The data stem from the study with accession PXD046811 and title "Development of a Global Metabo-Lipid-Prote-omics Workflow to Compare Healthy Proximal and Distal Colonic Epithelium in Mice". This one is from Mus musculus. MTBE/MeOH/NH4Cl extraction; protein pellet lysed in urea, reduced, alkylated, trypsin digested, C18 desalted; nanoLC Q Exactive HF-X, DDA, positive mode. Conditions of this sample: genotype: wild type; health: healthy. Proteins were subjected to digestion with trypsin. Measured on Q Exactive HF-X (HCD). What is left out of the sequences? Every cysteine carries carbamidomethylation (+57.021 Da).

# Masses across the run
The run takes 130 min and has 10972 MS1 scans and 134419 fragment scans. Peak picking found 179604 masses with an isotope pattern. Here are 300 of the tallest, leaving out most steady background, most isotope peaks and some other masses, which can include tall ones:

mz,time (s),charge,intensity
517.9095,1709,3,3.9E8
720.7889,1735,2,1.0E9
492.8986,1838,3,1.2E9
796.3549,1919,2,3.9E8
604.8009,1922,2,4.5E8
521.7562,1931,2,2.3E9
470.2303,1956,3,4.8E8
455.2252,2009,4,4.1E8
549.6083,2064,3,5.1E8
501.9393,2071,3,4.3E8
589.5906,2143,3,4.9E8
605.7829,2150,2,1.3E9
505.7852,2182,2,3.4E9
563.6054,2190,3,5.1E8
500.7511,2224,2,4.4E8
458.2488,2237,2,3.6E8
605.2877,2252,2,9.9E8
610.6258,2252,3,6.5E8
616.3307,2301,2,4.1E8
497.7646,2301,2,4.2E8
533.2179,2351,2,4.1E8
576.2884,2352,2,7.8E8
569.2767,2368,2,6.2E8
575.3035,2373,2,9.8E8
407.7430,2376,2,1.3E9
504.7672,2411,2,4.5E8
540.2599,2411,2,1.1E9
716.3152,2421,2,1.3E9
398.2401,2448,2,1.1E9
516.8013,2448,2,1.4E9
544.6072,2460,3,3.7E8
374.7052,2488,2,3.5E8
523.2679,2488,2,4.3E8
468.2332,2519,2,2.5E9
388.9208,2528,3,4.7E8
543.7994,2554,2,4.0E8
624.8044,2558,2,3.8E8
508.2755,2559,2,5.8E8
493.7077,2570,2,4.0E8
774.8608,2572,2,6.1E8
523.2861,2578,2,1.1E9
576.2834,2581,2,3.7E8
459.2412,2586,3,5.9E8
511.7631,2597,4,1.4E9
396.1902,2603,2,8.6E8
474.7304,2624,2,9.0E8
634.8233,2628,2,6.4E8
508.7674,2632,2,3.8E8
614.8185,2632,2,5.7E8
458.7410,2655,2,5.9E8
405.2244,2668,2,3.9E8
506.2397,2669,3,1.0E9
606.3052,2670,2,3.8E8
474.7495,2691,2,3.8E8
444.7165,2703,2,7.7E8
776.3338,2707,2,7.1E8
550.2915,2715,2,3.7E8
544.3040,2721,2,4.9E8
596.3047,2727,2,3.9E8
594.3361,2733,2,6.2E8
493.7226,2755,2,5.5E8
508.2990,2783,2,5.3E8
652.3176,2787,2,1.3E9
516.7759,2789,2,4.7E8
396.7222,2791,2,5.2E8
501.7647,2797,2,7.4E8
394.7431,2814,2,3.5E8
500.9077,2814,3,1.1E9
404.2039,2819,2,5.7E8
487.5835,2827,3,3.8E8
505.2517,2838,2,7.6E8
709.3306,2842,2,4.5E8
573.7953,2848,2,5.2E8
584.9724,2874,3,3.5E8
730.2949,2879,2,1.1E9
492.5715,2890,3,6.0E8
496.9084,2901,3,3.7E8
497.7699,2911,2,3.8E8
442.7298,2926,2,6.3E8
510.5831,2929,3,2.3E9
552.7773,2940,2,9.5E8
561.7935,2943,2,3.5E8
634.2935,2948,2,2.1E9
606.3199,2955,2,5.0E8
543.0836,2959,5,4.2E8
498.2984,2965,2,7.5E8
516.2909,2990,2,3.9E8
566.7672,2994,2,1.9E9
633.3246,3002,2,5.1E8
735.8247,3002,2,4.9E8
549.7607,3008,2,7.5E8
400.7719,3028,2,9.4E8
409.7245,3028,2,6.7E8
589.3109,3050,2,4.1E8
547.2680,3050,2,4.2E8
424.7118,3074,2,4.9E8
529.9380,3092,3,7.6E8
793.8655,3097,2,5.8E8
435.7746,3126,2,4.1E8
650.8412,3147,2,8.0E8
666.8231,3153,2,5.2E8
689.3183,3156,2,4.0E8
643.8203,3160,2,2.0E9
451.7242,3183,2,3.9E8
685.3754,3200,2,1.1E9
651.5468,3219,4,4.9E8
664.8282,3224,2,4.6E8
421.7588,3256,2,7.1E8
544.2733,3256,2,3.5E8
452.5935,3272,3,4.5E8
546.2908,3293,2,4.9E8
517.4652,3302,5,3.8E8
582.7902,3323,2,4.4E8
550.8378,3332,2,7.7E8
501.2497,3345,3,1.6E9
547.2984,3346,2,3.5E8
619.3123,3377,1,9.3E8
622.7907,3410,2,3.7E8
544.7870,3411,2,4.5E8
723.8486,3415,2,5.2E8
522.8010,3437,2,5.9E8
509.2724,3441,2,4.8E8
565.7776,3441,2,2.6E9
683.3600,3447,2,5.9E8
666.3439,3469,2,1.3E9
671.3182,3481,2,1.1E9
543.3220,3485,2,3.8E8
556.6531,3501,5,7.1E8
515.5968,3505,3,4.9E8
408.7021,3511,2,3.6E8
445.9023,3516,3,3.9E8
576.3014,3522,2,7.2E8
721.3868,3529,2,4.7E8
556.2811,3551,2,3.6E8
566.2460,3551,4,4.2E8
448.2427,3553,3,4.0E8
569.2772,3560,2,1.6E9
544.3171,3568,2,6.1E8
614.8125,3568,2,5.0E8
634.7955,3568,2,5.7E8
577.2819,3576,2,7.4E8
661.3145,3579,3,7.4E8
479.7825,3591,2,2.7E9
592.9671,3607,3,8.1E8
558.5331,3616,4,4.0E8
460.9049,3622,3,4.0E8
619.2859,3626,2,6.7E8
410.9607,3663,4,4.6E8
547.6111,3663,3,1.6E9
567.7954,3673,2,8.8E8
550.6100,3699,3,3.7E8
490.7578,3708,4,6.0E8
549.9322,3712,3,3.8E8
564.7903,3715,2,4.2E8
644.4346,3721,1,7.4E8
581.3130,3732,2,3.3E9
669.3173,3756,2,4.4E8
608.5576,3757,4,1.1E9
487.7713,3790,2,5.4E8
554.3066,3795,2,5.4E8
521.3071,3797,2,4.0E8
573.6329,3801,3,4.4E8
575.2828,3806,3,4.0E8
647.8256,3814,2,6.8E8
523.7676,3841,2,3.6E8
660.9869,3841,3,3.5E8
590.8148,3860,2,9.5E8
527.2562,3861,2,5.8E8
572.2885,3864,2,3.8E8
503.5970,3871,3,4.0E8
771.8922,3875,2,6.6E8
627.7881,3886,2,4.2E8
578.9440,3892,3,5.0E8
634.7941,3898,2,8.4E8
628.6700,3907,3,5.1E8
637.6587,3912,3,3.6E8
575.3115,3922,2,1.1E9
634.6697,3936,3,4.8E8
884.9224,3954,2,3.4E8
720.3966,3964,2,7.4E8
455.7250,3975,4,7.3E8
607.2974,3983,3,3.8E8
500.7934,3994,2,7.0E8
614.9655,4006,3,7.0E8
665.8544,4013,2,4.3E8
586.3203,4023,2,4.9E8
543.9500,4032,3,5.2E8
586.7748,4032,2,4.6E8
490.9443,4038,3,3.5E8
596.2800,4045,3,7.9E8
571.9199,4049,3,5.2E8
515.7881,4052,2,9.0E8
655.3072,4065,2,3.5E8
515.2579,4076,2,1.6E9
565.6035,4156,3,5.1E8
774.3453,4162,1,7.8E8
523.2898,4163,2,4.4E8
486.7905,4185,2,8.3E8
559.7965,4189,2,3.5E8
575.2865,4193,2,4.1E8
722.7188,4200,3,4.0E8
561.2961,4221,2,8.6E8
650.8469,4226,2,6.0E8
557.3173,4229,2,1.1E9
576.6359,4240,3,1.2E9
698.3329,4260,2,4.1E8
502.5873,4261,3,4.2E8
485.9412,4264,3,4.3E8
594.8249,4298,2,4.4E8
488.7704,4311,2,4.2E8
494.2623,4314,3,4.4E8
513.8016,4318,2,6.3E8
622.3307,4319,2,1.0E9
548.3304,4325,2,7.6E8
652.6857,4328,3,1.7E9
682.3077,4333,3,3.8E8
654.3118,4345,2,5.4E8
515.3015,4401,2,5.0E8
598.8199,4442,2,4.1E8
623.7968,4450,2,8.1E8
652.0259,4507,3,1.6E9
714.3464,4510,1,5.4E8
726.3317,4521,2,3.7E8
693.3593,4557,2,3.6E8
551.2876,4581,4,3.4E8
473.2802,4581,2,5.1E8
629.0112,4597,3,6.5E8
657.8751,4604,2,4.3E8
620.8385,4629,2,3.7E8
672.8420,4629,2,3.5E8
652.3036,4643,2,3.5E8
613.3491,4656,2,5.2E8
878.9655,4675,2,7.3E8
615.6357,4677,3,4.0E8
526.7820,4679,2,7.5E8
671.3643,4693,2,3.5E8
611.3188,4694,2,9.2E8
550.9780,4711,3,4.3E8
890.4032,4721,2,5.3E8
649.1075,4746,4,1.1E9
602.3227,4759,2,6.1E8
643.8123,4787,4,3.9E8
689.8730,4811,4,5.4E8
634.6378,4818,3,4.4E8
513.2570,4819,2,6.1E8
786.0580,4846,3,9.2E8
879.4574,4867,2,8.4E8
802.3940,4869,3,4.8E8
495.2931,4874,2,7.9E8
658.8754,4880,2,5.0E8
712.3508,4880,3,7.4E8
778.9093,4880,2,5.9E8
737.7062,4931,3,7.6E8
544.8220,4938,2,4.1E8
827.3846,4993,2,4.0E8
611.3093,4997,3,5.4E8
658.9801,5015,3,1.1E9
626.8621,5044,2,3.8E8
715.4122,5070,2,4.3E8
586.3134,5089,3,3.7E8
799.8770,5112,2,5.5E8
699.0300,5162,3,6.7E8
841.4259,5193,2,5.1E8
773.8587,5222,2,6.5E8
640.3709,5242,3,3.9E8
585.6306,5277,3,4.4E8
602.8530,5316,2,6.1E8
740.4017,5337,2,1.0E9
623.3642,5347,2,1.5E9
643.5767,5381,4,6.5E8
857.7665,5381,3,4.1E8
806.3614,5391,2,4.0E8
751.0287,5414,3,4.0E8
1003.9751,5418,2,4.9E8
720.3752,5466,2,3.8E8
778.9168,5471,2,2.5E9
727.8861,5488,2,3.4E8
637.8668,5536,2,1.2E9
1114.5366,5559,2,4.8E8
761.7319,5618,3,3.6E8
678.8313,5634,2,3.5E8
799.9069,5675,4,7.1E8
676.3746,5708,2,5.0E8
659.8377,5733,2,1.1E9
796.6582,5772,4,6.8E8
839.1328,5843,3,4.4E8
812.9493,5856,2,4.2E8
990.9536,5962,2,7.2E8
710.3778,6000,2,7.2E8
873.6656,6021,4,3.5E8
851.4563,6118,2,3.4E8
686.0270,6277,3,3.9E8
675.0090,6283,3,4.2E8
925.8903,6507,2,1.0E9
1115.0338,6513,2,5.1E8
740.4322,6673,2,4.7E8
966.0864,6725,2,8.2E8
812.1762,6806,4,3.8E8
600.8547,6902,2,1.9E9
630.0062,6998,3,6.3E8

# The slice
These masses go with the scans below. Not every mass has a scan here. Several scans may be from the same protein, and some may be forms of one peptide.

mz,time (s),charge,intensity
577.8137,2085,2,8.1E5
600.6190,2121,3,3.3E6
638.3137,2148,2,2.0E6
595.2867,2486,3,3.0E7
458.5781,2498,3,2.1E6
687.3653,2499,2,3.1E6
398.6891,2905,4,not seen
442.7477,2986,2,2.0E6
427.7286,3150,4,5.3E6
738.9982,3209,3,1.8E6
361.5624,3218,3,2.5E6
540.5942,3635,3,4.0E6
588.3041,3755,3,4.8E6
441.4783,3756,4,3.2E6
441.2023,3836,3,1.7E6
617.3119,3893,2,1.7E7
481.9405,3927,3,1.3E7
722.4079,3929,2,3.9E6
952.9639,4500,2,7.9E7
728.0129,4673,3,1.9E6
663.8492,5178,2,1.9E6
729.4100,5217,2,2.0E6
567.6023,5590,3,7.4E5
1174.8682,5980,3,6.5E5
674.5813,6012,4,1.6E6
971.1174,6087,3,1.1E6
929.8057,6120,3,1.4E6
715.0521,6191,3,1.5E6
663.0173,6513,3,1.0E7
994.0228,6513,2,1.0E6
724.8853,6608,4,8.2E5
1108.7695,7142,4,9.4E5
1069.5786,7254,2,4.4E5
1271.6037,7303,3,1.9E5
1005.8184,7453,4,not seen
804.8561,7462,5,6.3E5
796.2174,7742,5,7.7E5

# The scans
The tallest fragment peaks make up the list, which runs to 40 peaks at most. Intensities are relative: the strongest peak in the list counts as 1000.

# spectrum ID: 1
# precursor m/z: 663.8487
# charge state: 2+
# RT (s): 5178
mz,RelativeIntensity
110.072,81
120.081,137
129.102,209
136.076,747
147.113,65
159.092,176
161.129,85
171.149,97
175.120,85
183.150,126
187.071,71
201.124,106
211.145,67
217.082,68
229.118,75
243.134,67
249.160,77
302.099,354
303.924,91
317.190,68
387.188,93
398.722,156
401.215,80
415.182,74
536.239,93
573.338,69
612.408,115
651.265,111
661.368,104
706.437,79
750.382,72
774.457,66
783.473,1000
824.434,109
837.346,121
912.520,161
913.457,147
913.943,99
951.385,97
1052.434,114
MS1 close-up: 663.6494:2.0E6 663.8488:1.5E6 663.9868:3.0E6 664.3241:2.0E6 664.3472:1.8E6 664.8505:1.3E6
Best candidate: ADDLEPIVELGR
Match confidence: very high
Protein: Dual specificity mitogen-activated protein kinase kinase 6 (Map2k6, P70236)
Annotated peaks:
175.120	y1+
573.338	y5+
783.473	y7+
912.520	y8+
187.071	b2+
302.099	b3+
415.182	b4+
387.188	a4+

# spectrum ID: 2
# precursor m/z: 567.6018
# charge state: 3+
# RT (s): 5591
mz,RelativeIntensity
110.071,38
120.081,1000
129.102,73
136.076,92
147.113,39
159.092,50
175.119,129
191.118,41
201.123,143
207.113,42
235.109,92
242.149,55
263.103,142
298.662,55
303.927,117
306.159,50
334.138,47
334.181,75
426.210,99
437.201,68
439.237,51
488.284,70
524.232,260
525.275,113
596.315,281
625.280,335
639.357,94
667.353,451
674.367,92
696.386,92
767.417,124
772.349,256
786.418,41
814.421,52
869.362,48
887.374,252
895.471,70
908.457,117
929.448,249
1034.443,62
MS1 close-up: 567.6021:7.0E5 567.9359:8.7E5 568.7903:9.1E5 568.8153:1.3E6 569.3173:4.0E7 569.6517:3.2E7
Best candidate: GRPDVAAFDFTSMMR
Match confidence: very high
Protein: [F-actin]-monooxygenase MICAL1 (Mical1, Q8VDP3)
Annotated peaks:
175.119	y1+
306.159	y2+
437.201	y3+
524.232	y4+
625.280	y5+
772.349	y6+
887.374	y7+
1034.443	y8+
426.210	b4+
525.275	b5+
596.315	b6+
298.662	b6++
667.353	b7+
334.181	b7++
814.421	b8+
929.448	b9+
869.362	y7-H2O+
639.357	a7+
235.109	internal FD-CO
242.149	internal VAA
263.103	internal FD
334.138	internal AFD
120.081	immonium F

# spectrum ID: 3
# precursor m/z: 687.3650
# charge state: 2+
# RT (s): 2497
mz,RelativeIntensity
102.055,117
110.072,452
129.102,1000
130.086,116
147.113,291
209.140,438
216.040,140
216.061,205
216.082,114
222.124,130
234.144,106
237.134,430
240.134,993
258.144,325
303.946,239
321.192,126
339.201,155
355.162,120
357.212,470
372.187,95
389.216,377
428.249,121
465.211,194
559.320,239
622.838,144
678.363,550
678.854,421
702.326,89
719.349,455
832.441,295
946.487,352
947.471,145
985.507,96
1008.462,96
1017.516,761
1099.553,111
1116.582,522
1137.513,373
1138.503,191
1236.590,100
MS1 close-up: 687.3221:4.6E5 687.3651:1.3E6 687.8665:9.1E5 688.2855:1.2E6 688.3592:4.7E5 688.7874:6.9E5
Best candidate: EKVANLCGINQK
Match confidence: very high
Protein: Protein kinase C delta type (Prkcd, P28867)
Annotated peaks:
147.113	y1+
389.216	y3+
559.320	y5+
719.349	y6+
832.441	y7+
946.487	y8+
1017.516	y9+
1116.582	y10+
622.838	y11++
258.144	b2+
357.212	b3+
428.249	b4+
985.507	b9+
1099.553	b10+
129.102	y1-H2O+
130.086	y1-NH3+
372.187	y3-NH3+
702.326	y6-NH3+
240.134	b2-H2O+
339.201	b3-H2O+
102.055	a1+
678.363	precursor-H2O++
678.854	precursor-NH3++

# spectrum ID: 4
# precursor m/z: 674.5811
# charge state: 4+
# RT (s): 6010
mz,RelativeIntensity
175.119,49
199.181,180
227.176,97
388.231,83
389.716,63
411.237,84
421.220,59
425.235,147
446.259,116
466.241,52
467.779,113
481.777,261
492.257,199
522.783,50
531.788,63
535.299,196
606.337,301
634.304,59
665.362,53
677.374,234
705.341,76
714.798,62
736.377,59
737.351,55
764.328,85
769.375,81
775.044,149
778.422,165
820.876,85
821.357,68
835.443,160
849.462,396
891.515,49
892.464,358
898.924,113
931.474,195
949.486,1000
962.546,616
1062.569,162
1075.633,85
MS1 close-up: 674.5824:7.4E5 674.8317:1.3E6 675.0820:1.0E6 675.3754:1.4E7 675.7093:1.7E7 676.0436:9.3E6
Best candidate: ILEDLDSLGVLVCYMHNHNHSTK
Match confidence: low
Protein: Acyl-coenzyme A thioesterase 9, mitochondrial (Acot9, Q9R0X4), if the peptide is right
Annotated peaks:
714.798	y11++
764.328	y12++
820.876	y13++
898.924	y15++
227.176	b2+
705.341	y6-H2O+
199.181	a2+

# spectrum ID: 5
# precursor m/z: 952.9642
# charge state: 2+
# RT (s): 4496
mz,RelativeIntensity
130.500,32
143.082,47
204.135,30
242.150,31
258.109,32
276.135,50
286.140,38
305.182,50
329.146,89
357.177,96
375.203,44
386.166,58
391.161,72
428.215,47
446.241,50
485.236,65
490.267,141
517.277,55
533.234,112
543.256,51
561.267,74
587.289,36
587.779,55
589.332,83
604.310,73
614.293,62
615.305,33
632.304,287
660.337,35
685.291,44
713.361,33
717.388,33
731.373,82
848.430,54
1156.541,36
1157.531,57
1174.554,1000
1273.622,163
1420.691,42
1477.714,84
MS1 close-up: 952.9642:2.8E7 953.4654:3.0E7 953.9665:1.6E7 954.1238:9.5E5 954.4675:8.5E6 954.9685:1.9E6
Best candidate: AAVDAGFVPNDMQVGQTGK
Match confidence: very high
Protein: Electron transfer flavoprotein subunit alpha, mitochondrial (Etfa, Q99LC5)
Annotated peaks:
204.135	y2+
305.182	y3+
490.267	y5+
589.332	y6+
717.388	y7+
848.430	y8+
1174.554	y11+
587.779	y11++
1273.622	y12+
1420.691	y13+
1477.714	y14+
143.082	b2+
242.150	b3+
357.177	b4+
428.215	b5+
485.236	b6+
632.304	b7+
731.373	b8+
1156.541	y11-H2O+
1157.531	y11-NH3+
614.293	b7-H2O+
713.361	b8-H2O+
604.310	a7+
276.135	internal AGF
286.140	internal AVD
375.203	internal AGFV
391.161	internal DAGF

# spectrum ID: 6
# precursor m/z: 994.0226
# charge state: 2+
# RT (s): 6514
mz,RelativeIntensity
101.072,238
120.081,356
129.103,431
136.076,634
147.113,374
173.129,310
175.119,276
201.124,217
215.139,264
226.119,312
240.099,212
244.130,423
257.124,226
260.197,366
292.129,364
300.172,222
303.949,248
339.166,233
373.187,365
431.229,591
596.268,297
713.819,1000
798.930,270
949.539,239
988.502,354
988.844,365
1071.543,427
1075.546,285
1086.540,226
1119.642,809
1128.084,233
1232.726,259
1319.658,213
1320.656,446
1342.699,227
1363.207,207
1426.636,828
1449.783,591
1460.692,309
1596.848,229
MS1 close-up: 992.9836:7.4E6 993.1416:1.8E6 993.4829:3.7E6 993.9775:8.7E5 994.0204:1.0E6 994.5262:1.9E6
Best candidate: AATFFGCIGIDKFGEILK
Match confidence: high
Protein: Adenosine kinase (Adk, P55264)
Annotated peaks:
147.113	y1+
260.197	y2+
949.539	y8+
1119.642	y10+
1232.726	y11+
1449.783	y13+
1596.848	y14+
798.930	y14++
244.130	b3+
129.103	y1-H2O+
226.119	b3-H2O+
373.187	b4-H2O+
120.081	immonium F

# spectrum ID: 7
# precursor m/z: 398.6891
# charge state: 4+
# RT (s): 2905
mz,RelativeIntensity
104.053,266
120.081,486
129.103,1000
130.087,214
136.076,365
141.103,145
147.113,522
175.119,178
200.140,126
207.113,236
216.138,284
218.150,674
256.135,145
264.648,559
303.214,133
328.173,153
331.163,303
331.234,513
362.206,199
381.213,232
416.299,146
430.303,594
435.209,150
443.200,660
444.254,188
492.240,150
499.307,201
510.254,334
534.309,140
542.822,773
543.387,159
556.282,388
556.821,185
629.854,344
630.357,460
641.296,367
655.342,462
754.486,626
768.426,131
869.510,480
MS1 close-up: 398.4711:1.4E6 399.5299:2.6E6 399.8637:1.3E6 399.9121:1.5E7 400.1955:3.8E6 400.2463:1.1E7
Best candidate: RTGCTFPEKPDFH
Match confidence: low
Protein: Adenosine kinase (Adk, P55264), if the peptide is right
Annotated peaks:
435.209	y7++
120.081	immonium F
Likely interfering peptide: GRNDLMEYAK (3+, m/z 399.53): y1+ 147.113, y2+ 218.150, b3+ 328.173, y3+ 381.213, b4+ 443.200, y4+ 510.254, b5+ 556.282, y5+ 641.296

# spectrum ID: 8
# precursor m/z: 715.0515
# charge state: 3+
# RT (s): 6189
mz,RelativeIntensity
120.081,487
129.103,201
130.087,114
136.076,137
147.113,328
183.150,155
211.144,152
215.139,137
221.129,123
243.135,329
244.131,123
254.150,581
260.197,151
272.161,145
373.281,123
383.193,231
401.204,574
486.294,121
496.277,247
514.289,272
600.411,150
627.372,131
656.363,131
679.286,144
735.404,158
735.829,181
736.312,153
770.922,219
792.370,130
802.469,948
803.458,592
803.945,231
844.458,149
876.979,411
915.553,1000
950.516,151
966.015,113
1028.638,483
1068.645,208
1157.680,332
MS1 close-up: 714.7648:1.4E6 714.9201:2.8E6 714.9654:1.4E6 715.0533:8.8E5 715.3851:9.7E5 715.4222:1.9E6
Best candidate: AATFFGCIGIDKFGEILKR
Match confidence: low
Protein: Adenosine kinase (Adk, P55264), if the peptide is right
Annotated peaks:
803.458	y14++
876.979	y15++
950.516	y16++
244.131	b3+
120.081	immonium F
Likely interfering peptide: GTIEILSDVQLIK (2+, m/z 714.92): y1+ 147.113, y2+ 260.197, b3+ 272.161, y3+ 373.281, b4+ 401.204, b5+ 514.289, y5+ 600.411, b6+ 627.372, y7+ 802.469, y8+ 915.553, y9+ 1028.638, y10+ 1157.680

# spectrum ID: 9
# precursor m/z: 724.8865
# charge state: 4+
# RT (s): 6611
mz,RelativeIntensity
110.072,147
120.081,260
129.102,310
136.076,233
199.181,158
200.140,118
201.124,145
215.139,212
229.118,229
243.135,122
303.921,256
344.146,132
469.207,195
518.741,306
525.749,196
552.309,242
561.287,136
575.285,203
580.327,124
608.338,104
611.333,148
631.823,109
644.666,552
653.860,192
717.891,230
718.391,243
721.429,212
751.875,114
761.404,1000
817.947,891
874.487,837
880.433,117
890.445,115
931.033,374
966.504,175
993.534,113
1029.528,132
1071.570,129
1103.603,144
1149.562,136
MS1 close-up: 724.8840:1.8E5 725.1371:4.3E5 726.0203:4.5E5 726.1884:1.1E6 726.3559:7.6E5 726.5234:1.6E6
Best candidate: HKYTYEDVLLLSQFIRPYGGMLPR
Match confidence: high
Protein: Large ribosomal subunit protein mL66 (Mrps18a, Q99N85)
Annotated peaks:
890.445	y8+
580.327	y10++
653.860	y11++
717.891	y12++
761.404	y13++
817.947	y14++
874.487	y15++
931.033	y16++
469.207	b7++
518.741	b8++
1149.562	b9+
575.285	b9++
631.823	b10++
1029.528	y9-NH3+
201.124	internal LS
344.146	internal EDV
110.072	immonium H
120.081	immonium F
136.076	immonium Y
718.391	y12++ iso1

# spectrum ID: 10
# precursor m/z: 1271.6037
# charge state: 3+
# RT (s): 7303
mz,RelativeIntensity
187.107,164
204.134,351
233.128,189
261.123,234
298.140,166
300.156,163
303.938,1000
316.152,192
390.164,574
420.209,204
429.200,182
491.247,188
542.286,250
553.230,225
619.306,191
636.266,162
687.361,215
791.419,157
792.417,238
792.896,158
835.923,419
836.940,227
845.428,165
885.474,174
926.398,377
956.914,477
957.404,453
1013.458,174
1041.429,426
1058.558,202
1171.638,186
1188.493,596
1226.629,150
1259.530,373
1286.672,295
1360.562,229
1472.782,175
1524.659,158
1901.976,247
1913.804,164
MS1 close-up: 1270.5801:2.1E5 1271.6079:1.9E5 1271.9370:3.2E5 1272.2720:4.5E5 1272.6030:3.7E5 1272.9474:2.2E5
Best candidate: ADIELFVNRLDSVESVLPYEYTAFDFCQASEGK
Match confidence: very high
Protein: Transmembrane 9 superfamily member 2 (Tm9sf2, P58021)
Annotated peaks:
204.134	y2+
420.209	y4+
491.247	y5+
619.306	y6+
390.164	y7++
926.398	y8+
1041.429	y9+
1188.493	y10+
1259.530	y11+
1360.562	y12+
956.914	y16++
1013.458	y17++
300.156	b3+
429.200	b4+
542.286	b5+
1058.558	b9+
1171.638	b10+
1286.672	b11+
687.361	b12++
1472.782	b13+
187.107	y2-NH3+
316.152	y3-NH3+
792.417	b14-H2O++
792.896	b14-NH3++
835.923	b15-H2O++
885.474	b16-H2O++
233.128	internal PY-CO
261.123	internal PY
553.230	internal PYEY

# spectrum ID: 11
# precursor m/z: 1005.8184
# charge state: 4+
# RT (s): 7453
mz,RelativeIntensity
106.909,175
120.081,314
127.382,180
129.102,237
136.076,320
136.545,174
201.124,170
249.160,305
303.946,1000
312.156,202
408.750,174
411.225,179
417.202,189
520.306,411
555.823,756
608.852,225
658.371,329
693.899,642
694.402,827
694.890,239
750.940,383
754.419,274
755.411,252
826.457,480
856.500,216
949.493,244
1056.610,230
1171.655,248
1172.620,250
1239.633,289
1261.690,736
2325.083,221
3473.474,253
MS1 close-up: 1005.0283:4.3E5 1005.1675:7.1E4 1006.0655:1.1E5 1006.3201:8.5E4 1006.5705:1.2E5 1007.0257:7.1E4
Best candidate: YLPGHKLPPNVVAIPDVVQAATGADILVFVVPHQFIGK
Match confidence: low
Protein: Glycerol-3-phosphate dehydrogenase [NAD(+)], cytoplasmic (Gpd1, P13707), if the peptide is right
Annotated peaks:
826.457	y7+
1171.655	y10+
608.852	b11++
658.371	b12++
693.899	b13++
129.102	y1-H2O+
249.160	a2+
312.156	internal PDV
411.225	internal PDVV
120.081	immonium F
136.076	immonium Y
694.402	b13++ iso1

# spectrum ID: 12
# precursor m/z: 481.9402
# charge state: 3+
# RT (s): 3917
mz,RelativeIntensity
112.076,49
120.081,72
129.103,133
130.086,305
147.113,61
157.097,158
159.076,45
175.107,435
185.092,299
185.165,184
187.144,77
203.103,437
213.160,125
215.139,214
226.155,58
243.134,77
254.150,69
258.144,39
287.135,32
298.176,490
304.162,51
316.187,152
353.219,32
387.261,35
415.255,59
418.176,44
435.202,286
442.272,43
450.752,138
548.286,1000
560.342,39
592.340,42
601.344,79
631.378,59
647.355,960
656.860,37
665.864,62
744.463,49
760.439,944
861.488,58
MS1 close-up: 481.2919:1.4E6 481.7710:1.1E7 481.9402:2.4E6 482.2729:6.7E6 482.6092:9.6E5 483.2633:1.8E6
Best candidate: ELKEIAEDKIQK
Match confidence: high
Protein: Transforming acidic coiled-coil-containing protein 3 (Tacc3, Q9JJ11)
Annotated peaks:
147.113	y1+
631.378	y5+
601.344	y10++
243.134	b2+
129.103	y1-H2O+
130.086	y1-NH3+
258.144	y2-NH3+
592.340	y10-H2O++
353.219	b3-H2O+
298.176	b5-H2O++
215.139	a2+
Likely interfering peptide: TTLVIMER (2+, m/z 481.77): b2+ 203.103, y2+ 304.162, b3+ 316.187, b4+ 415.255, y3+ 435.202, y4+ 548.286, y5+ 647.355, y6+ 760.439, y7+ 861.488

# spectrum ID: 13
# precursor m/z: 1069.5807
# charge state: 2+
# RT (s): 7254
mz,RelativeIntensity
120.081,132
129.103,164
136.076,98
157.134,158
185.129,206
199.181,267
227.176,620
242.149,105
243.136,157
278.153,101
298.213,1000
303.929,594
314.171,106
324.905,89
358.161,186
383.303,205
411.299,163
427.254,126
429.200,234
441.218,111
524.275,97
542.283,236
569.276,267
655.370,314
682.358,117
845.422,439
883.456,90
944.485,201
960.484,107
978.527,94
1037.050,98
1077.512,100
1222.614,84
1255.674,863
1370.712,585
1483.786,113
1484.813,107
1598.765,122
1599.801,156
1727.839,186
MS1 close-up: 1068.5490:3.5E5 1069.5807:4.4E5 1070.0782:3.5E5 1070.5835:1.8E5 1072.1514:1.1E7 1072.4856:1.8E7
Best candidate: LLAIEDIDPTLVYIQYMK
Match confidence: very high
Protein: Cleavage stimulation factor subunit 3 (Cstf3, Q99LI7)
Annotated peaks:
278.153	y2+
441.218	y3+
569.276	y4+
682.358	y5+
845.422	y6+
944.485	y7+
1255.674	y10+
1370.712	y11+
1483.786	y12+
1727.839	y14+
227.176	b2+
298.213	b3+
411.299	b4+
655.370	b6+
129.103	y1-H2O+
199.181	a2+
383.303	a4+
157.134	internal LA-CO
185.129	internal LA
242.149	internal IQ
243.136	internal IE
314.171	internal AIE
358.161	internal IED
427.254	internal LAIE
429.200	internal AIED
136.076	immonium Y

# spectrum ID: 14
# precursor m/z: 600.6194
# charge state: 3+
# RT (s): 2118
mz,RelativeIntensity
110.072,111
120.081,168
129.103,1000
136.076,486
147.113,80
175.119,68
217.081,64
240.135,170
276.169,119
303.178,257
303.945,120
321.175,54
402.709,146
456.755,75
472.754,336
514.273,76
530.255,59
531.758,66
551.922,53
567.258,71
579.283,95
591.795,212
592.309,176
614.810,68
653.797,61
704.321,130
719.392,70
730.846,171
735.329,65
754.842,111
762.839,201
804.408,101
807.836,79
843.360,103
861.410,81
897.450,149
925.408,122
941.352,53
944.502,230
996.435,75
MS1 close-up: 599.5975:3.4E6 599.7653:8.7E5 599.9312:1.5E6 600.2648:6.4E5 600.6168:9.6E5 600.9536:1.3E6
Best candidate: FKVEYHAGGSTQNSM[Oxidation]K
Match confidence: high
Protein: Adenosine kinase (Adk, P55264)
Annotated peaks:
147.113	y1+
925.408	y9+
996.435	y10+
567.258	y11++
762.839	y14++
276.169	b2+
804.408	b6+
402.709	b6++
129.103	y1-H2O+
861.410	y9-CH4SO+
730.846	y14-CH4SO++
530.255	b10-NH3++
579.283	precursor-CH4SO+++
110.072	immonium H
120.081	immonium F
136.076	immonium Y

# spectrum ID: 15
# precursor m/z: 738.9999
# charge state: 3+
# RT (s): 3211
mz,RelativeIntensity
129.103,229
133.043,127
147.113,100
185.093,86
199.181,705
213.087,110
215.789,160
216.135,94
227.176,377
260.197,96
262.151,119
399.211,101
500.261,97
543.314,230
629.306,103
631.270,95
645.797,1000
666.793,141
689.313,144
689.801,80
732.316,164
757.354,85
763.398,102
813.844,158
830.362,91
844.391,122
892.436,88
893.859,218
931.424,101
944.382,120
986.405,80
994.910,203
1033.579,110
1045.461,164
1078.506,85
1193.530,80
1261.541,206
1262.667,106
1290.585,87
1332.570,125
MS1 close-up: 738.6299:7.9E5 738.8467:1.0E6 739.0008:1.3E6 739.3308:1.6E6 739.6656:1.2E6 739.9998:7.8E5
Best candidate: LLTTCYMASENSSQETHSR
Match confidence: very high
Protein: Glutamine-dependent NAD(+) synthetase (Nadsyn1, Q711T7)
Annotated peaks:
262.151	y2+
399.211	y3+
500.261	y4+
629.306	y5+
757.354	y6+
844.391	y7+
931.424	y8+
1045.461	y9+
1261.541	y11+
631.270	y11++
1332.570	y12+
666.793	y12++
732.316	y13++
813.844	y14++
893.859	y15++
944.382	y16++
994.910	y17++
227.176	b2+
199.181	a2+
133.043	immonium C(cam)
Likely interfering peptide: VSPDGEEGYPGELK (2+, m/z 738.85): y1+ 147.113, y2+ 260.197, y5+ 543.314, y7+ 763.398, y8+ 892.436, y10+ 1078.506, y11+ 1193.530, y12+ 1290.585

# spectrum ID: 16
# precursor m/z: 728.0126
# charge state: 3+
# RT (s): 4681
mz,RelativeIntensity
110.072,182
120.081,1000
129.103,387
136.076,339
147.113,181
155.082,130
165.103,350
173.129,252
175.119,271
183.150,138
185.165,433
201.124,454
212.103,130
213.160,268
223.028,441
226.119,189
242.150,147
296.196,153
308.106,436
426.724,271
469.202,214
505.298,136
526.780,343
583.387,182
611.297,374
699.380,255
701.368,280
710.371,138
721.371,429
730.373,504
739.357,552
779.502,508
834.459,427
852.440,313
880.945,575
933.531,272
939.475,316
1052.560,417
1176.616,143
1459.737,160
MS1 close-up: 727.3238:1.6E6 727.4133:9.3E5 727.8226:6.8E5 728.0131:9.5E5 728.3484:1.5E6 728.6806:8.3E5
Best candidate: FCNPGFPIGCYITDKGHAK
Match confidence: low
Protein: Transmembrane 9 superfamily member 2 (Tm9sf2, P58021), if the peptide is right
Annotated peaks:
147.113	y1+
1459.737	y13+
730.373	y13++
880.945	y16++
308.106	b2+
129.103	y1-H2O+
201.124	y2-NH3+
721.371	y13-H2O++
110.072	immonium H
120.081	immonium F
136.076	immonium Y
Likely interfering peptide: LVEKLPVPQNEVITDASVTK (3+, m/z 727.41): b2+ 213.160, y5+ 505.298, b7+ 779.502, y8+ 834.459, y9+ 933.531, y11+ 1176.616

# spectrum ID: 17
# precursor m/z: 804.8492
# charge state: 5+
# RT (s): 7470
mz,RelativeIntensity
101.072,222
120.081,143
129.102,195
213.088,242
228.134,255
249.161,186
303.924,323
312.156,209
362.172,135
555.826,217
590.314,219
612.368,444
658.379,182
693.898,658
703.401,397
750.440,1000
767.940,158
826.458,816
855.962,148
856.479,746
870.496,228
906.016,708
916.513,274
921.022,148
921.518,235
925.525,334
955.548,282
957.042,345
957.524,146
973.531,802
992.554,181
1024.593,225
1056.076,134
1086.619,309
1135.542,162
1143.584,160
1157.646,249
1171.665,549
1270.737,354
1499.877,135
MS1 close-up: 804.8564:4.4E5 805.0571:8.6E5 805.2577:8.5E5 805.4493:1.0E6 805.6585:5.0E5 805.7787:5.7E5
Best candidate: YLPGHKLPPNVVAIPDVVQAATGADILVFVVPHQFIGK
Match confidence: high
Protein: Glycerol-3-phosphate dehydrogenase [NAD(+)], cytoplasmic (Gpd1, P13707)
Annotated peaks:
826.458	y7+
925.525	y8+
1024.593	y9+
1171.665	y10+
1270.737	y11+
870.496	y16++
921.022	y17++
1056.076	y20++
658.379	b12++
693.898	b13++
1499.877	b14+
750.440	b14++
856.479	b16++
906.016	b17++
955.548	b18++
129.102	y1-H2O+
249.161	a2+
213.088	internal PD
228.134	internal VQ
312.156	internal PDV
101.072	immonium Q
120.081	immonium F
921.518	y17++ iso1
Likely interfering peptide: AKEGISINCGLLALGNVISALGDK (3+, m/z 805.11): y6+ 590.314, y7+ 703.401, y9+ 916.513, y10+ 973.531, y11+ 1086.619, b11+ 1143.584, y12+ 1157.646

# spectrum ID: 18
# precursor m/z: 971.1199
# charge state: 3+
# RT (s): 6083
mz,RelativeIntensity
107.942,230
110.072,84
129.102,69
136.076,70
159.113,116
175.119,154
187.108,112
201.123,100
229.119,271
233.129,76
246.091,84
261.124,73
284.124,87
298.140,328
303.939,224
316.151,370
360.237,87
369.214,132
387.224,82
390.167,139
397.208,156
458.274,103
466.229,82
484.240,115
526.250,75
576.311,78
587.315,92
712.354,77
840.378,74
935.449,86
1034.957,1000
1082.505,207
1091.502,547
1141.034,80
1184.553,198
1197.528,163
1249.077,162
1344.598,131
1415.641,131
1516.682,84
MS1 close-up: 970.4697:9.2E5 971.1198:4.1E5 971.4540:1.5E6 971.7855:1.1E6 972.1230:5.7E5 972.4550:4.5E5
Best candidate: LDSVESVLPYEYTAFDFCQASEGKR
Match confidence: very high
Protein: Transmembrane 9 superfamily member 2 (Tm9sf2, P58021)
Annotated peaks:
175.119	y1+
360.237	y3+
576.311	y5+
1082.505	y9+
1197.528	y10+
1344.598	y11+
1415.641	y12+
1516.682	y13+
840.378	y14++
1034.957	y17++
1091.502	y18++
1141.034	y19++
1184.553	y20++
1249.077	y21++
229.119	b2+
316.151	b3+
298.140	b3-H2O+
397.208	b4-H2O+
526.250	b5-H2O+
712.354	b7-H2O+
201.123	a2+
159.113	internal SV-CO
187.108	internal SV
233.129	internal PY-CO
261.124	internal PY
390.167	internal PYE
136.076	immonium Y

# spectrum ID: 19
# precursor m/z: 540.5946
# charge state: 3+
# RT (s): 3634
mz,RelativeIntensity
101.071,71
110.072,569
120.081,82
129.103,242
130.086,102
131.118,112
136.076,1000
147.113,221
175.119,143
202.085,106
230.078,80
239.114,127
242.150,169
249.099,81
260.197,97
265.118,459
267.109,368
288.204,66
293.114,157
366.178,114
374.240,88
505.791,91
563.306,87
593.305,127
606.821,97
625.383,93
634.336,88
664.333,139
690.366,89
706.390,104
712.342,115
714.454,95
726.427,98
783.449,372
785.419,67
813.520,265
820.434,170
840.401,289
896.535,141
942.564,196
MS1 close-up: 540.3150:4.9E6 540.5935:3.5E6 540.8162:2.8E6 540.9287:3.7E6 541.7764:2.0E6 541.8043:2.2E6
Best candidate: YEDLNTKYLEM[Oxidation]GK
Match confidence: moderate
Protein: Transforming acidic coiled-coil-containing protein 3 (Tacc3, Q9JJ11), if the peptide is right
Annotated peaks:
147.113	y1+
606.821	y10++
664.333	y11++
293.114	b2+
129.103	y1-H2O+
130.086	y1-NH3+
265.118	a2+
136.076	immonium Y
Likely interfering peptide: HEVININLK (2+, m/z 540.31): y2+ 260.197, b2+ 267.109, b3+ 366.178, y3+ 374.240, b5+ 593.305, b6+ 706.390, y6+ 714.454, y7+ 813.520, b7+ 820.434, y8+ 942.564

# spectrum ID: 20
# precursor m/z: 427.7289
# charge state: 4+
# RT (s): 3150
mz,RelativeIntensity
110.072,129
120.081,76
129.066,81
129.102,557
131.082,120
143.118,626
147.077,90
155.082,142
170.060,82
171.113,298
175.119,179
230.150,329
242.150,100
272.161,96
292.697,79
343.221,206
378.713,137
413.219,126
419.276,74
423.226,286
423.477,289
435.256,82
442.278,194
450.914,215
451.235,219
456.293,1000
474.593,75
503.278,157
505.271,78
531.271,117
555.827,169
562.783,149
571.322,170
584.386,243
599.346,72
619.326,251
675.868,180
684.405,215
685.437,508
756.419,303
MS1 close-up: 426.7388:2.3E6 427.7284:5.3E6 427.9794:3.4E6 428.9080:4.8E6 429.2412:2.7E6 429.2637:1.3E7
Best candidate: QASALIDRPAPHFER
Match confidence: very high
Protein: Protein 4.1 (Epb41, P48193)
Annotated peaks:
175.119	y1+
451.235	y3+
505.271	y8++
562.783	y9++
619.326	y10++
413.219	y10+++
675.868	y11++
450.914	y11+++
474.593	y12+++
503.278	b10-H2O++
423.226	precursor-H2O++++
423.477	precursor-NH3++++
272.161	internal SAL
110.072	immonium H
120.081	immonium F

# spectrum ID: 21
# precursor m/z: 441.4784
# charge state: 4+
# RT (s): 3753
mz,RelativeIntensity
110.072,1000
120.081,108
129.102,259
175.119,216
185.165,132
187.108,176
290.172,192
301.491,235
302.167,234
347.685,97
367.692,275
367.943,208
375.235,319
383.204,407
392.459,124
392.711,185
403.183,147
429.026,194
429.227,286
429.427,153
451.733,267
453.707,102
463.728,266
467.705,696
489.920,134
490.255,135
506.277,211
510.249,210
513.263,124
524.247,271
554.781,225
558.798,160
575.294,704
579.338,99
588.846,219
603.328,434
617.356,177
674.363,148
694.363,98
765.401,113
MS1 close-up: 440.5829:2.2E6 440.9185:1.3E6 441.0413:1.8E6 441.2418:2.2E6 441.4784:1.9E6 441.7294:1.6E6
Best candidate: VGHSTAHDEIIPMSIR
Match confidence: high
Protein: Malectin (Mlec, Q6ZQI3)
Annotated peaks:
175.119	y1+
375.235	y3+
506.277	y4+
603.328	y5+
302.167	y5++
403.183	b8++
467.705	b9++
524.247	b10++
129.102	a2+
110.072	immonium H

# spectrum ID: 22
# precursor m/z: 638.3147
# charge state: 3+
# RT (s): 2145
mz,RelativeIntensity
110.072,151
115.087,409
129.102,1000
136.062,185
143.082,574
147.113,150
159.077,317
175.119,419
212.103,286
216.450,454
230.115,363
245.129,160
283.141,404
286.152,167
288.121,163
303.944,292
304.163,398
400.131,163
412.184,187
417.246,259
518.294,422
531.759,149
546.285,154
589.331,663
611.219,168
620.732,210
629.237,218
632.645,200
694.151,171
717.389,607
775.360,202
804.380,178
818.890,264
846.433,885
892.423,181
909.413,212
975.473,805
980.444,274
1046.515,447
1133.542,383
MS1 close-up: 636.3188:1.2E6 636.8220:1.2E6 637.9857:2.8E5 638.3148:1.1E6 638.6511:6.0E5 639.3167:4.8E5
Best candidate: KFKVEYHAGGSTQNSMK as its M+1 isotope
Match confidence: high
Protein: Adenosine kinase (Adk, P55264)
Annotated peaks:
147.113	y1+
909.413	y9+
980.444	y10+
818.890	y15++
892.423	y16++
129.102	y1-H2O+
110.072	immonium H

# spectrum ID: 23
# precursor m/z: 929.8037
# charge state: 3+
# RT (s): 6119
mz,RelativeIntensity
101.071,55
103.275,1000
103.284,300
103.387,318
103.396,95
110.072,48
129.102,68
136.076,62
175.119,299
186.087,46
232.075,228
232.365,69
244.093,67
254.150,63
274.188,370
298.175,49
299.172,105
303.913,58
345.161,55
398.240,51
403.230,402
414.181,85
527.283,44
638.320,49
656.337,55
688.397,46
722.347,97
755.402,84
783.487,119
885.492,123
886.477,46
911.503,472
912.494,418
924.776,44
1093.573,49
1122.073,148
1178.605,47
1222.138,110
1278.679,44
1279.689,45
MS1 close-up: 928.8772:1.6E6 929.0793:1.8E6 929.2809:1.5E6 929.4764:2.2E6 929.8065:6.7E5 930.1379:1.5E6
Best candidate: ACISIGNQNFEVKADDLEPIVELGR
Match confidence: high
Protein: Dual specificity mitogen-activated protein kinase kinase 6 (Map2k6, P70236)
Annotated peaks:
175.119	y1+
783.487	y7+
1093.573	y19++
1122.073	y20++
1178.605	y21++
1222.138	y22++
1278.679	y23++
232.075	b2+
345.161	b3+
414.181	b4-H2O+
722.347	b13-H2O++
101.071	immonium Q

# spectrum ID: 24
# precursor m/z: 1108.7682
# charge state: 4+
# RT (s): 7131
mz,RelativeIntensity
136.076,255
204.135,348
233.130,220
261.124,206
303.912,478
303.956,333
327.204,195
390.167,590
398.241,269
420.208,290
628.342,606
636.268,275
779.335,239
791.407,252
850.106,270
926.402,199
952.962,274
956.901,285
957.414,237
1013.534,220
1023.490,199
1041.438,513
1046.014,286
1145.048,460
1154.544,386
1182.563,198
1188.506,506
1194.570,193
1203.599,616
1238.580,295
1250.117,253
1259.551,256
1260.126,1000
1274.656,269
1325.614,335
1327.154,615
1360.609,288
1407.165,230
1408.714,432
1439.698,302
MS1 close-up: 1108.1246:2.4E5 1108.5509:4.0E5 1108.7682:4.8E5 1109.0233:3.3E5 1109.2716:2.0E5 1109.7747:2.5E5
Best candidate: SNECKADIELFVNRLDSVESVLPYEYTAFDFCQASEGK as its M+1 isotope
Match confidence: high
Protein: Transmembrane 9 superfamily member 2 (Tm9sf2, P58021)
Annotated peaks:
204.135	y2+
420.208	y4+
779.335	y7+
390.167	y7++
926.402	y8+
1041.438	y9+
1188.506	y10+
1259.551	y11+
1360.609	y12+
956.901	y16++
952.962	b16++
1046.014	b18++
1203.599	b21++
1260.126	b22++
1145.048	b20-H2O++
1194.570	b21-H2O++
233.130	internal PY-CO
261.124	internal PY
136.076	immonium Y

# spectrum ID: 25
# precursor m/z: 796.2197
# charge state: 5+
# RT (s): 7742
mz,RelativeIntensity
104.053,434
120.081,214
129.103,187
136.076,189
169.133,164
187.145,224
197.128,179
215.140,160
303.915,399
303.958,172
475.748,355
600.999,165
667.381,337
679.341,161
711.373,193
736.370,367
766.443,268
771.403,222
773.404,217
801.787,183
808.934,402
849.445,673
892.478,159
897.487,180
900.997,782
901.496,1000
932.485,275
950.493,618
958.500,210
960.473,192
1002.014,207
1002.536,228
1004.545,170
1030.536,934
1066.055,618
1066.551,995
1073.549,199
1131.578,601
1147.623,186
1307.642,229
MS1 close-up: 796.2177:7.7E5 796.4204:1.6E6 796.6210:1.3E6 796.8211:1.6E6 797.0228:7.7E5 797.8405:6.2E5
Best candidate: VAEHELGITPVLSAQAVMAGSDPLGLIAYLSHFHSAFK
Match confidence: high
Protein: [F-actin]-monooxygenase MICAL1 (Mical1, Q8VDP3)
Annotated peaks:
960.473	y8+
1073.549	y9+
1307.642	y11+
900.997	y16++
600.999	y16+++
958.500	y17++
1002.014	y18++
1030.536	y19++
1066.055	y20++
1131.578	y21++
679.341	b6+
736.370	b7+
849.445	b8+
950.493	b9+
475.748	b9++
773.404	b15++
808.934	b16++
129.103	y1-H2O+
892.478	y16-NH3++
932.485	b9-H2O+
169.133	internal PV-CO
187.145	internal IT-CO
197.128	internal PV
215.140	internal IT
104.053	immonium M
120.081	immonium F
136.076	immonium Y
901.496	y16++ iso1
1066.551	y20++ iso1

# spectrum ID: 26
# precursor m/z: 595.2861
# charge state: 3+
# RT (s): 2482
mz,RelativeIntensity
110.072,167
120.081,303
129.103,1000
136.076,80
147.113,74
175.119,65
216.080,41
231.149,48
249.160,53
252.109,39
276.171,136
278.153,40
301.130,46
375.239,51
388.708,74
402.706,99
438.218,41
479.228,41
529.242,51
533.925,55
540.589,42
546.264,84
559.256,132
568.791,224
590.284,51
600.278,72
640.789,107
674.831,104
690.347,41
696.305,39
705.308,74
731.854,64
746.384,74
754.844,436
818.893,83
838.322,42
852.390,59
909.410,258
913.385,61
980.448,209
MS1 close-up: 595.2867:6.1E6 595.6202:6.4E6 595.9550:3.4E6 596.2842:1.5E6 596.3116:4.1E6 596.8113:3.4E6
Compared with scan 14, the neutral mass is about 16.00 Da lighter. Shared peaks include that scan's b2+, b6++ and y1+. Moved by the same mass, divided by the ion's charge: scan 14's y9+ to 909.410, y10+ to 980.448, y11++ to 559.256, y14++ to 754.844.
Best candidate: FKVEYHAGGSTQNSMK
Match confidence: very high
Protein: Adenosine kinase (Adk, P55264)
Annotated peaks:
147.113	y1+
278.153	y2+
479.228	y4+
852.390	y8+
909.410	y9+
980.448	y10+
559.256	y11++
640.789	y12++
705.308	y13++
754.844	y14++
818.893	y15++
546.264	y15+++
276.171	b2+
375.239	b3+
402.706	b6++
129.103	y1-H2O+
696.305	y13-H2O++
301.130	internal YH
529.242	internal VEYH
110.072	immonium H
120.081	immonium F
136.076	immonium Y

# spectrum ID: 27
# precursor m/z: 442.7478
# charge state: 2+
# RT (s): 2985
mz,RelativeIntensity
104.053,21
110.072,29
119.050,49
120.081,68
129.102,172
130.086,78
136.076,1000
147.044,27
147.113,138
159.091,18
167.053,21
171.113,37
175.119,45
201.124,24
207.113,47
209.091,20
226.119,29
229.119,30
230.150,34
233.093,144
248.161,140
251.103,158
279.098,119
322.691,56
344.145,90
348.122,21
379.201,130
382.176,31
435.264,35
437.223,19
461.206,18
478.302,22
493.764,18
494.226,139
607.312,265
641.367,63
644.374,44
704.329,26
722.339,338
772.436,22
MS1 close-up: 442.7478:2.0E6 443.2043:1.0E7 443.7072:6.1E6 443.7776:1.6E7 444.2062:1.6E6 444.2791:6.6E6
Best candidate: DKYFAIK
Match confidence: very high
Protein: Protein kinase C delta type (Prkcd, P28867)
Annotated peaks:
147.113	y1+
478.302	y4+
641.367	y5+
129.102	y1-H2O+
130.086	y1-NH3+
226.119	b2-H2O+
379.201	a3+
382.176	internal YFA
120.081	immonium F
136.076	immonium Y

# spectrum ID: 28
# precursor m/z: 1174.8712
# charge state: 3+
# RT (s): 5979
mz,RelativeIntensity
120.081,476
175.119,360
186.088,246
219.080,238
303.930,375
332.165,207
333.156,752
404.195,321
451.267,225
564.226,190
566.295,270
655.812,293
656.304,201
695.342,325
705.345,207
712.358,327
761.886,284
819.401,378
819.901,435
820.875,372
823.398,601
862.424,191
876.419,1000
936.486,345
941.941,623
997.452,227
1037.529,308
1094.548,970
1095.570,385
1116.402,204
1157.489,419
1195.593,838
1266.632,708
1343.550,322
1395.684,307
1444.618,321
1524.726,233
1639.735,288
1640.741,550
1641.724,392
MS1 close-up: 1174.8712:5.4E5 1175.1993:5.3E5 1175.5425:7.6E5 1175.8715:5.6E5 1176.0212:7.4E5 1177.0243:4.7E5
Best candidate: SMLLNYQHHWIVDNMPVTWCYEVEDSQK
Match confidence: high
Protein: Transmembrane 9 superfamily member 2 (Tm9sf2, P58021)
Annotated peaks:
705.345	y6+
997.452	y8+
1157.489	y9+
1343.550	y10+
1444.618	y11+
1640.741	y13+
820.875	y13++
219.080	b2+
332.165	b3+
655.812	b10++
712.358	b11++
761.886	b12++
819.401	b13++
876.419	b14++
941.941	b15++
819.901	b13++ iso1
Likely interfering peptide: NAFACFDEEATGTIQEDYLR (2+, m/z 1175.52): y1+ 175.119, b2+ 186.088, b3+ 333.156, b4+ 404.195, y3+ 451.267, b5+ 564.226, y4+ 566.295, y5+ 695.342, y6+ 823.398, y7+ 936.486, y8+ 1037.529, y9+ 1094.548, y11+ 1266.632, y12+ 1395.684, y13+ 1524.726

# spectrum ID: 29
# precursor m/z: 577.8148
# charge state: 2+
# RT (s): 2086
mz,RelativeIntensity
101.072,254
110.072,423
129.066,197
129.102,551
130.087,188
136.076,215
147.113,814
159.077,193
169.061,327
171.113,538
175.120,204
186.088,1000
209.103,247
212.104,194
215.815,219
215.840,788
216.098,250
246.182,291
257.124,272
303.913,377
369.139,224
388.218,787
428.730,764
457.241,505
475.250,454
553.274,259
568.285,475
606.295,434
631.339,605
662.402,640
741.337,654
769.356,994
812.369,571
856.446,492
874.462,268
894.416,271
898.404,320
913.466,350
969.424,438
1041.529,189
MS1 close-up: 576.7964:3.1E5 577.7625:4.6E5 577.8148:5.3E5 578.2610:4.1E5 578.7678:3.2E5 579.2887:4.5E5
Best candidate: LGAGPQGAQEVK
Match confidence: very high
Protein: Ribosomal protein S6 kinase alpha-4 (Rps6ka4, Q9Z2B9)
Annotated peaks:
147.113	y1+
246.182	y2+
631.339	y6+
856.446	y8+
428.730	y8++
913.466	y9+
457.241	y9++
1041.529	y11+
171.113	b2+
129.102	y1-H2O+
130.087	y1-NH3+
101.072	immonium Q
Likely interfering peptide: ANAEYMSPSGK (2+, m/z 577.76): b2+ 186.088, b3+ 257.124, y4+ 388.218, y5+ 475.250, y6+ 606.295, y7+ 769.356, y8+ 898.404

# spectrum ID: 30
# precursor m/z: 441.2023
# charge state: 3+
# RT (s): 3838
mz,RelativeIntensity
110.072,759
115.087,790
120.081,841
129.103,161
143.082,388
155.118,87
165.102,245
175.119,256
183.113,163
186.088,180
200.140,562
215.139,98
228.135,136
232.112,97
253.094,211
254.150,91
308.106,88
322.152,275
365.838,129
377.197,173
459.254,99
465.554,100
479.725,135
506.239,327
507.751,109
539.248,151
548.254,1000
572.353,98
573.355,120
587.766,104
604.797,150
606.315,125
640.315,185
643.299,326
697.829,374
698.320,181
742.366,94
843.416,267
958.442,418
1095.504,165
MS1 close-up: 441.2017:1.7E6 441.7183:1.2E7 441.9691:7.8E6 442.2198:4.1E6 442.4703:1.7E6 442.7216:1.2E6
Best candidate: FCVDGHFFHR
Match confidence: very high
Protein: [F-actin]-monooxygenase MICAL1 (Mical1, Q8VDP3)
Annotated peaks:
175.119	y1+
459.254	y3+
606.315	y4+
507.751	y8++
587.766	y9++
308.106	b2+
110.072	immonium H
120.081	immonium F

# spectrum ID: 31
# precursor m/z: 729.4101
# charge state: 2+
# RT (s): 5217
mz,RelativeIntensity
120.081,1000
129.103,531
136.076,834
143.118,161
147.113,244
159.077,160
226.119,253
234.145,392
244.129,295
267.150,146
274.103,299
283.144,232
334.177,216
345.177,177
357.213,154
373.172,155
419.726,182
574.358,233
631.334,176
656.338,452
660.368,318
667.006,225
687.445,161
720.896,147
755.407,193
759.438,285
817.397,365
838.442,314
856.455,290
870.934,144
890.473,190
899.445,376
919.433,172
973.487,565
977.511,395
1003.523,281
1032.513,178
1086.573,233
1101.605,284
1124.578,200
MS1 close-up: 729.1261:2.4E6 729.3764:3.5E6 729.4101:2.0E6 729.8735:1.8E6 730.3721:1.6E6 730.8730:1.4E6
Best candidate: DKINNWIVQLSK
Match confidence: very high
Protein: Upstream transcription factor 2 (Usf2, F6PWU6) (or a close relative)
Annotated peaks:
147.113	y1+
234.145	y2+
574.358	y5+
687.445	y6+
1101.605	y9+
244.129	b2+
357.213	b3+
129.103	y1-H2O+
226.119	b2-H2O+
720.896	precursor-NH3++
Likely interfering peptide: GIYFSMVSVQAGAK (2+, m/z 729.38): b3+ 334.177, y7+ 660.368, y8+ 759.438, y9+ 890.473, y10+ 977.511, y11+ 1124.578

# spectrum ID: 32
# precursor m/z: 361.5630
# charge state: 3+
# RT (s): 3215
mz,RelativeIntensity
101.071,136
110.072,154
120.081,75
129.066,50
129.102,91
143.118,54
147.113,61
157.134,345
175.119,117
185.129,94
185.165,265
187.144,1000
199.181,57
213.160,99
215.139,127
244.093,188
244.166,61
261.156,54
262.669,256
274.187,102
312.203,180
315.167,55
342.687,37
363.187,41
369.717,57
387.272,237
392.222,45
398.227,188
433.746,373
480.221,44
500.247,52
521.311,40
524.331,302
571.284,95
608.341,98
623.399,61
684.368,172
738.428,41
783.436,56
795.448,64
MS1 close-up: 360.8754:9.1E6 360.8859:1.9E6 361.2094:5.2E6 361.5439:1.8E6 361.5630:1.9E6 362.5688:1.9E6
Best candidate: KLLHSFLPK
Match confidence: high
Protein: Acyl-coenzyme A thioesterase 9, mitochondrial (Acot9, Q9R0X4) (or a close relative)
Annotated peaks:
147.113	y1+
244.166	y2+
129.102	y1-H2O+
110.072	immonium H
120.081	immonium F
Likely interfering peptide: TLAGDVHIVR (3+, m/z 360.87): y1+ 175.119, b2+ 215.139, y2+ 274.187, y3+ 387.272, y4+ 524.331, y5+ 623.399, y6+ 738.428, y7+ 795.448

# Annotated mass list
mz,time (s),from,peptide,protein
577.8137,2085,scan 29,LGAGPQGAQEVK,Rps6ka4
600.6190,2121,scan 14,FKVEYHAGGSTQNSM[Oxidation]K,Adk
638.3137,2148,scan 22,KFKVEYHAGGSTQNSMK as its M+1 isotope,Adk
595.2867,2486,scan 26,FKVEYHAGGSTQNSMK,Adk
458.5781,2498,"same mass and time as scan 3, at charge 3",EKVANLCGINQK,Prkcd
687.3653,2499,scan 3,EKVANLCGINQK,Prkcd
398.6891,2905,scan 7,RTGCTFPEKPDFH (uncertain),"Adk, if the peptide is right"
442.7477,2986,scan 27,DKYFAIK,Prkcd
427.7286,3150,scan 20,QASALIDRPAPHFER,Epb41
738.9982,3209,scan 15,LLTTCYMASENSSQETHSR,Nadsyn1
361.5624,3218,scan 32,KLLHSFLPK,Acot9 (or a close relative)
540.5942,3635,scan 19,YEDLNTKYLEM[Oxidation]GK (uncertain),"Tacc3, if the peptide is right"
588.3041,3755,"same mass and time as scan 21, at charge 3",VGHSTAHDEIIPMSIR,Mlec
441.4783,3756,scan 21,VGHSTAHDEIIPMSIR,Mlec
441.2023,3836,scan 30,FCVDGHFFHR,Mical1
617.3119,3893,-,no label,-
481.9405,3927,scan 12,ELKEIAEDKIQK,Tacc3
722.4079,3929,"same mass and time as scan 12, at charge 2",ELKEIAEDKIQK,Tacc3
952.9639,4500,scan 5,AAVDAGFVPNDMQVGQTGK,Etfa
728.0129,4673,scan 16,FCNPGFPIGCYITDKGHAK (uncertain),"Tm9sf2, if the peptide is right"
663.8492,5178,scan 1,ADDLEPIVELGR,Map2k6
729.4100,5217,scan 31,DKINNWIVQLSK,Usf2 (or a close relative)
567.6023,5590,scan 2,GRPDVAAFDFTSMMR,Mical1
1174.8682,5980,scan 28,SMLLNYQHHWIVDNMPVTWCYEVEDSQK,Tm9sf2
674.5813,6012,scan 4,ILEDLDSLGVLVCYMHNHNHSTK (uncertain),"Acot9, if the peptide is right"
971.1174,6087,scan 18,LDSVESVLPYEYTAFDFCQASEGKR,Tm9sf2
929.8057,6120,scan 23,ACISIGNQNFEVKADDLEPIVELGR,Map2k6
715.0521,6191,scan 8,AATFFGCIGIDKFGEILKR (uncertain),"Adk, if the peptide is right"
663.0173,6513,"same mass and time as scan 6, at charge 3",AATFFGCIGIDKFGEILK,Adk
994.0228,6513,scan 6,AATFFGCIGIDKFGEILK,Adk
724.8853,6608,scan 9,HKYTYEDVLLLSQFIRPYGGMLPR,Mrps18a
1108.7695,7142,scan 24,SNECKADIELFVNRLDSVESVLPYEYTAFDFCQASEGK as its M+1 isotope,Tm9sf2
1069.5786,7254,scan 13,LLAIEDIDPTLVYIQYMK,Cstf3
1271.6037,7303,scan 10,ADIELFVNRLDSVESVLPYEYTAFDFCQASEGK,Tm9sf2
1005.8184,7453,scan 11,YLPGHKLPPNVVAIPDVVQAATGADILVFVVPHQFIGK (uncertain),"Gpd1, if the peptide is right"
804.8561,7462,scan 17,YLPGHKLPPNVVAIPDVVQAATGADILVFVVPHQFIGK,Gpd1
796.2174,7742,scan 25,VAEHELGITPVLSAQAVMAGSDPLGLIAYLSHFHSAFK,Mical1

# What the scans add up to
- Scans 1 and 23: 2 peptides of Dual specificity mitogen-activated protein kinase kinase 6 (Map2k6, P70236). These scans cover residues 37-61 of its 334 residues.
- Scans 2, 25 and 30: 3 peptides of [F-actin]-monooxygenase MICAL1 (Mical1, Q8VDP3). These scans cover residues 357-371, 574-611 and 696-705 of its 1048 residues.
- Scans 3 and 27: 2 peptides of Protein kinase C delta type (Prkcd, P28867). These scans cover residues 274-285 and 370-376 of its 674 residues.
- Scans 6, 14, 22 and 26: 3 peptides of Adenosine kinase (Adk, P55264). These scans cover residues 71-87 and 99-116 of its 361 residues. Scans 7 and 8 may belong here too.
- Scans 10, 18, 24 and 28: 4 peptides of Transmembrane 9 superfamily member 2 (Tm9sf2, P58021). These scans cover residues 52-90 and 144-171 of its 662 residues. Scan 16 may belong here too.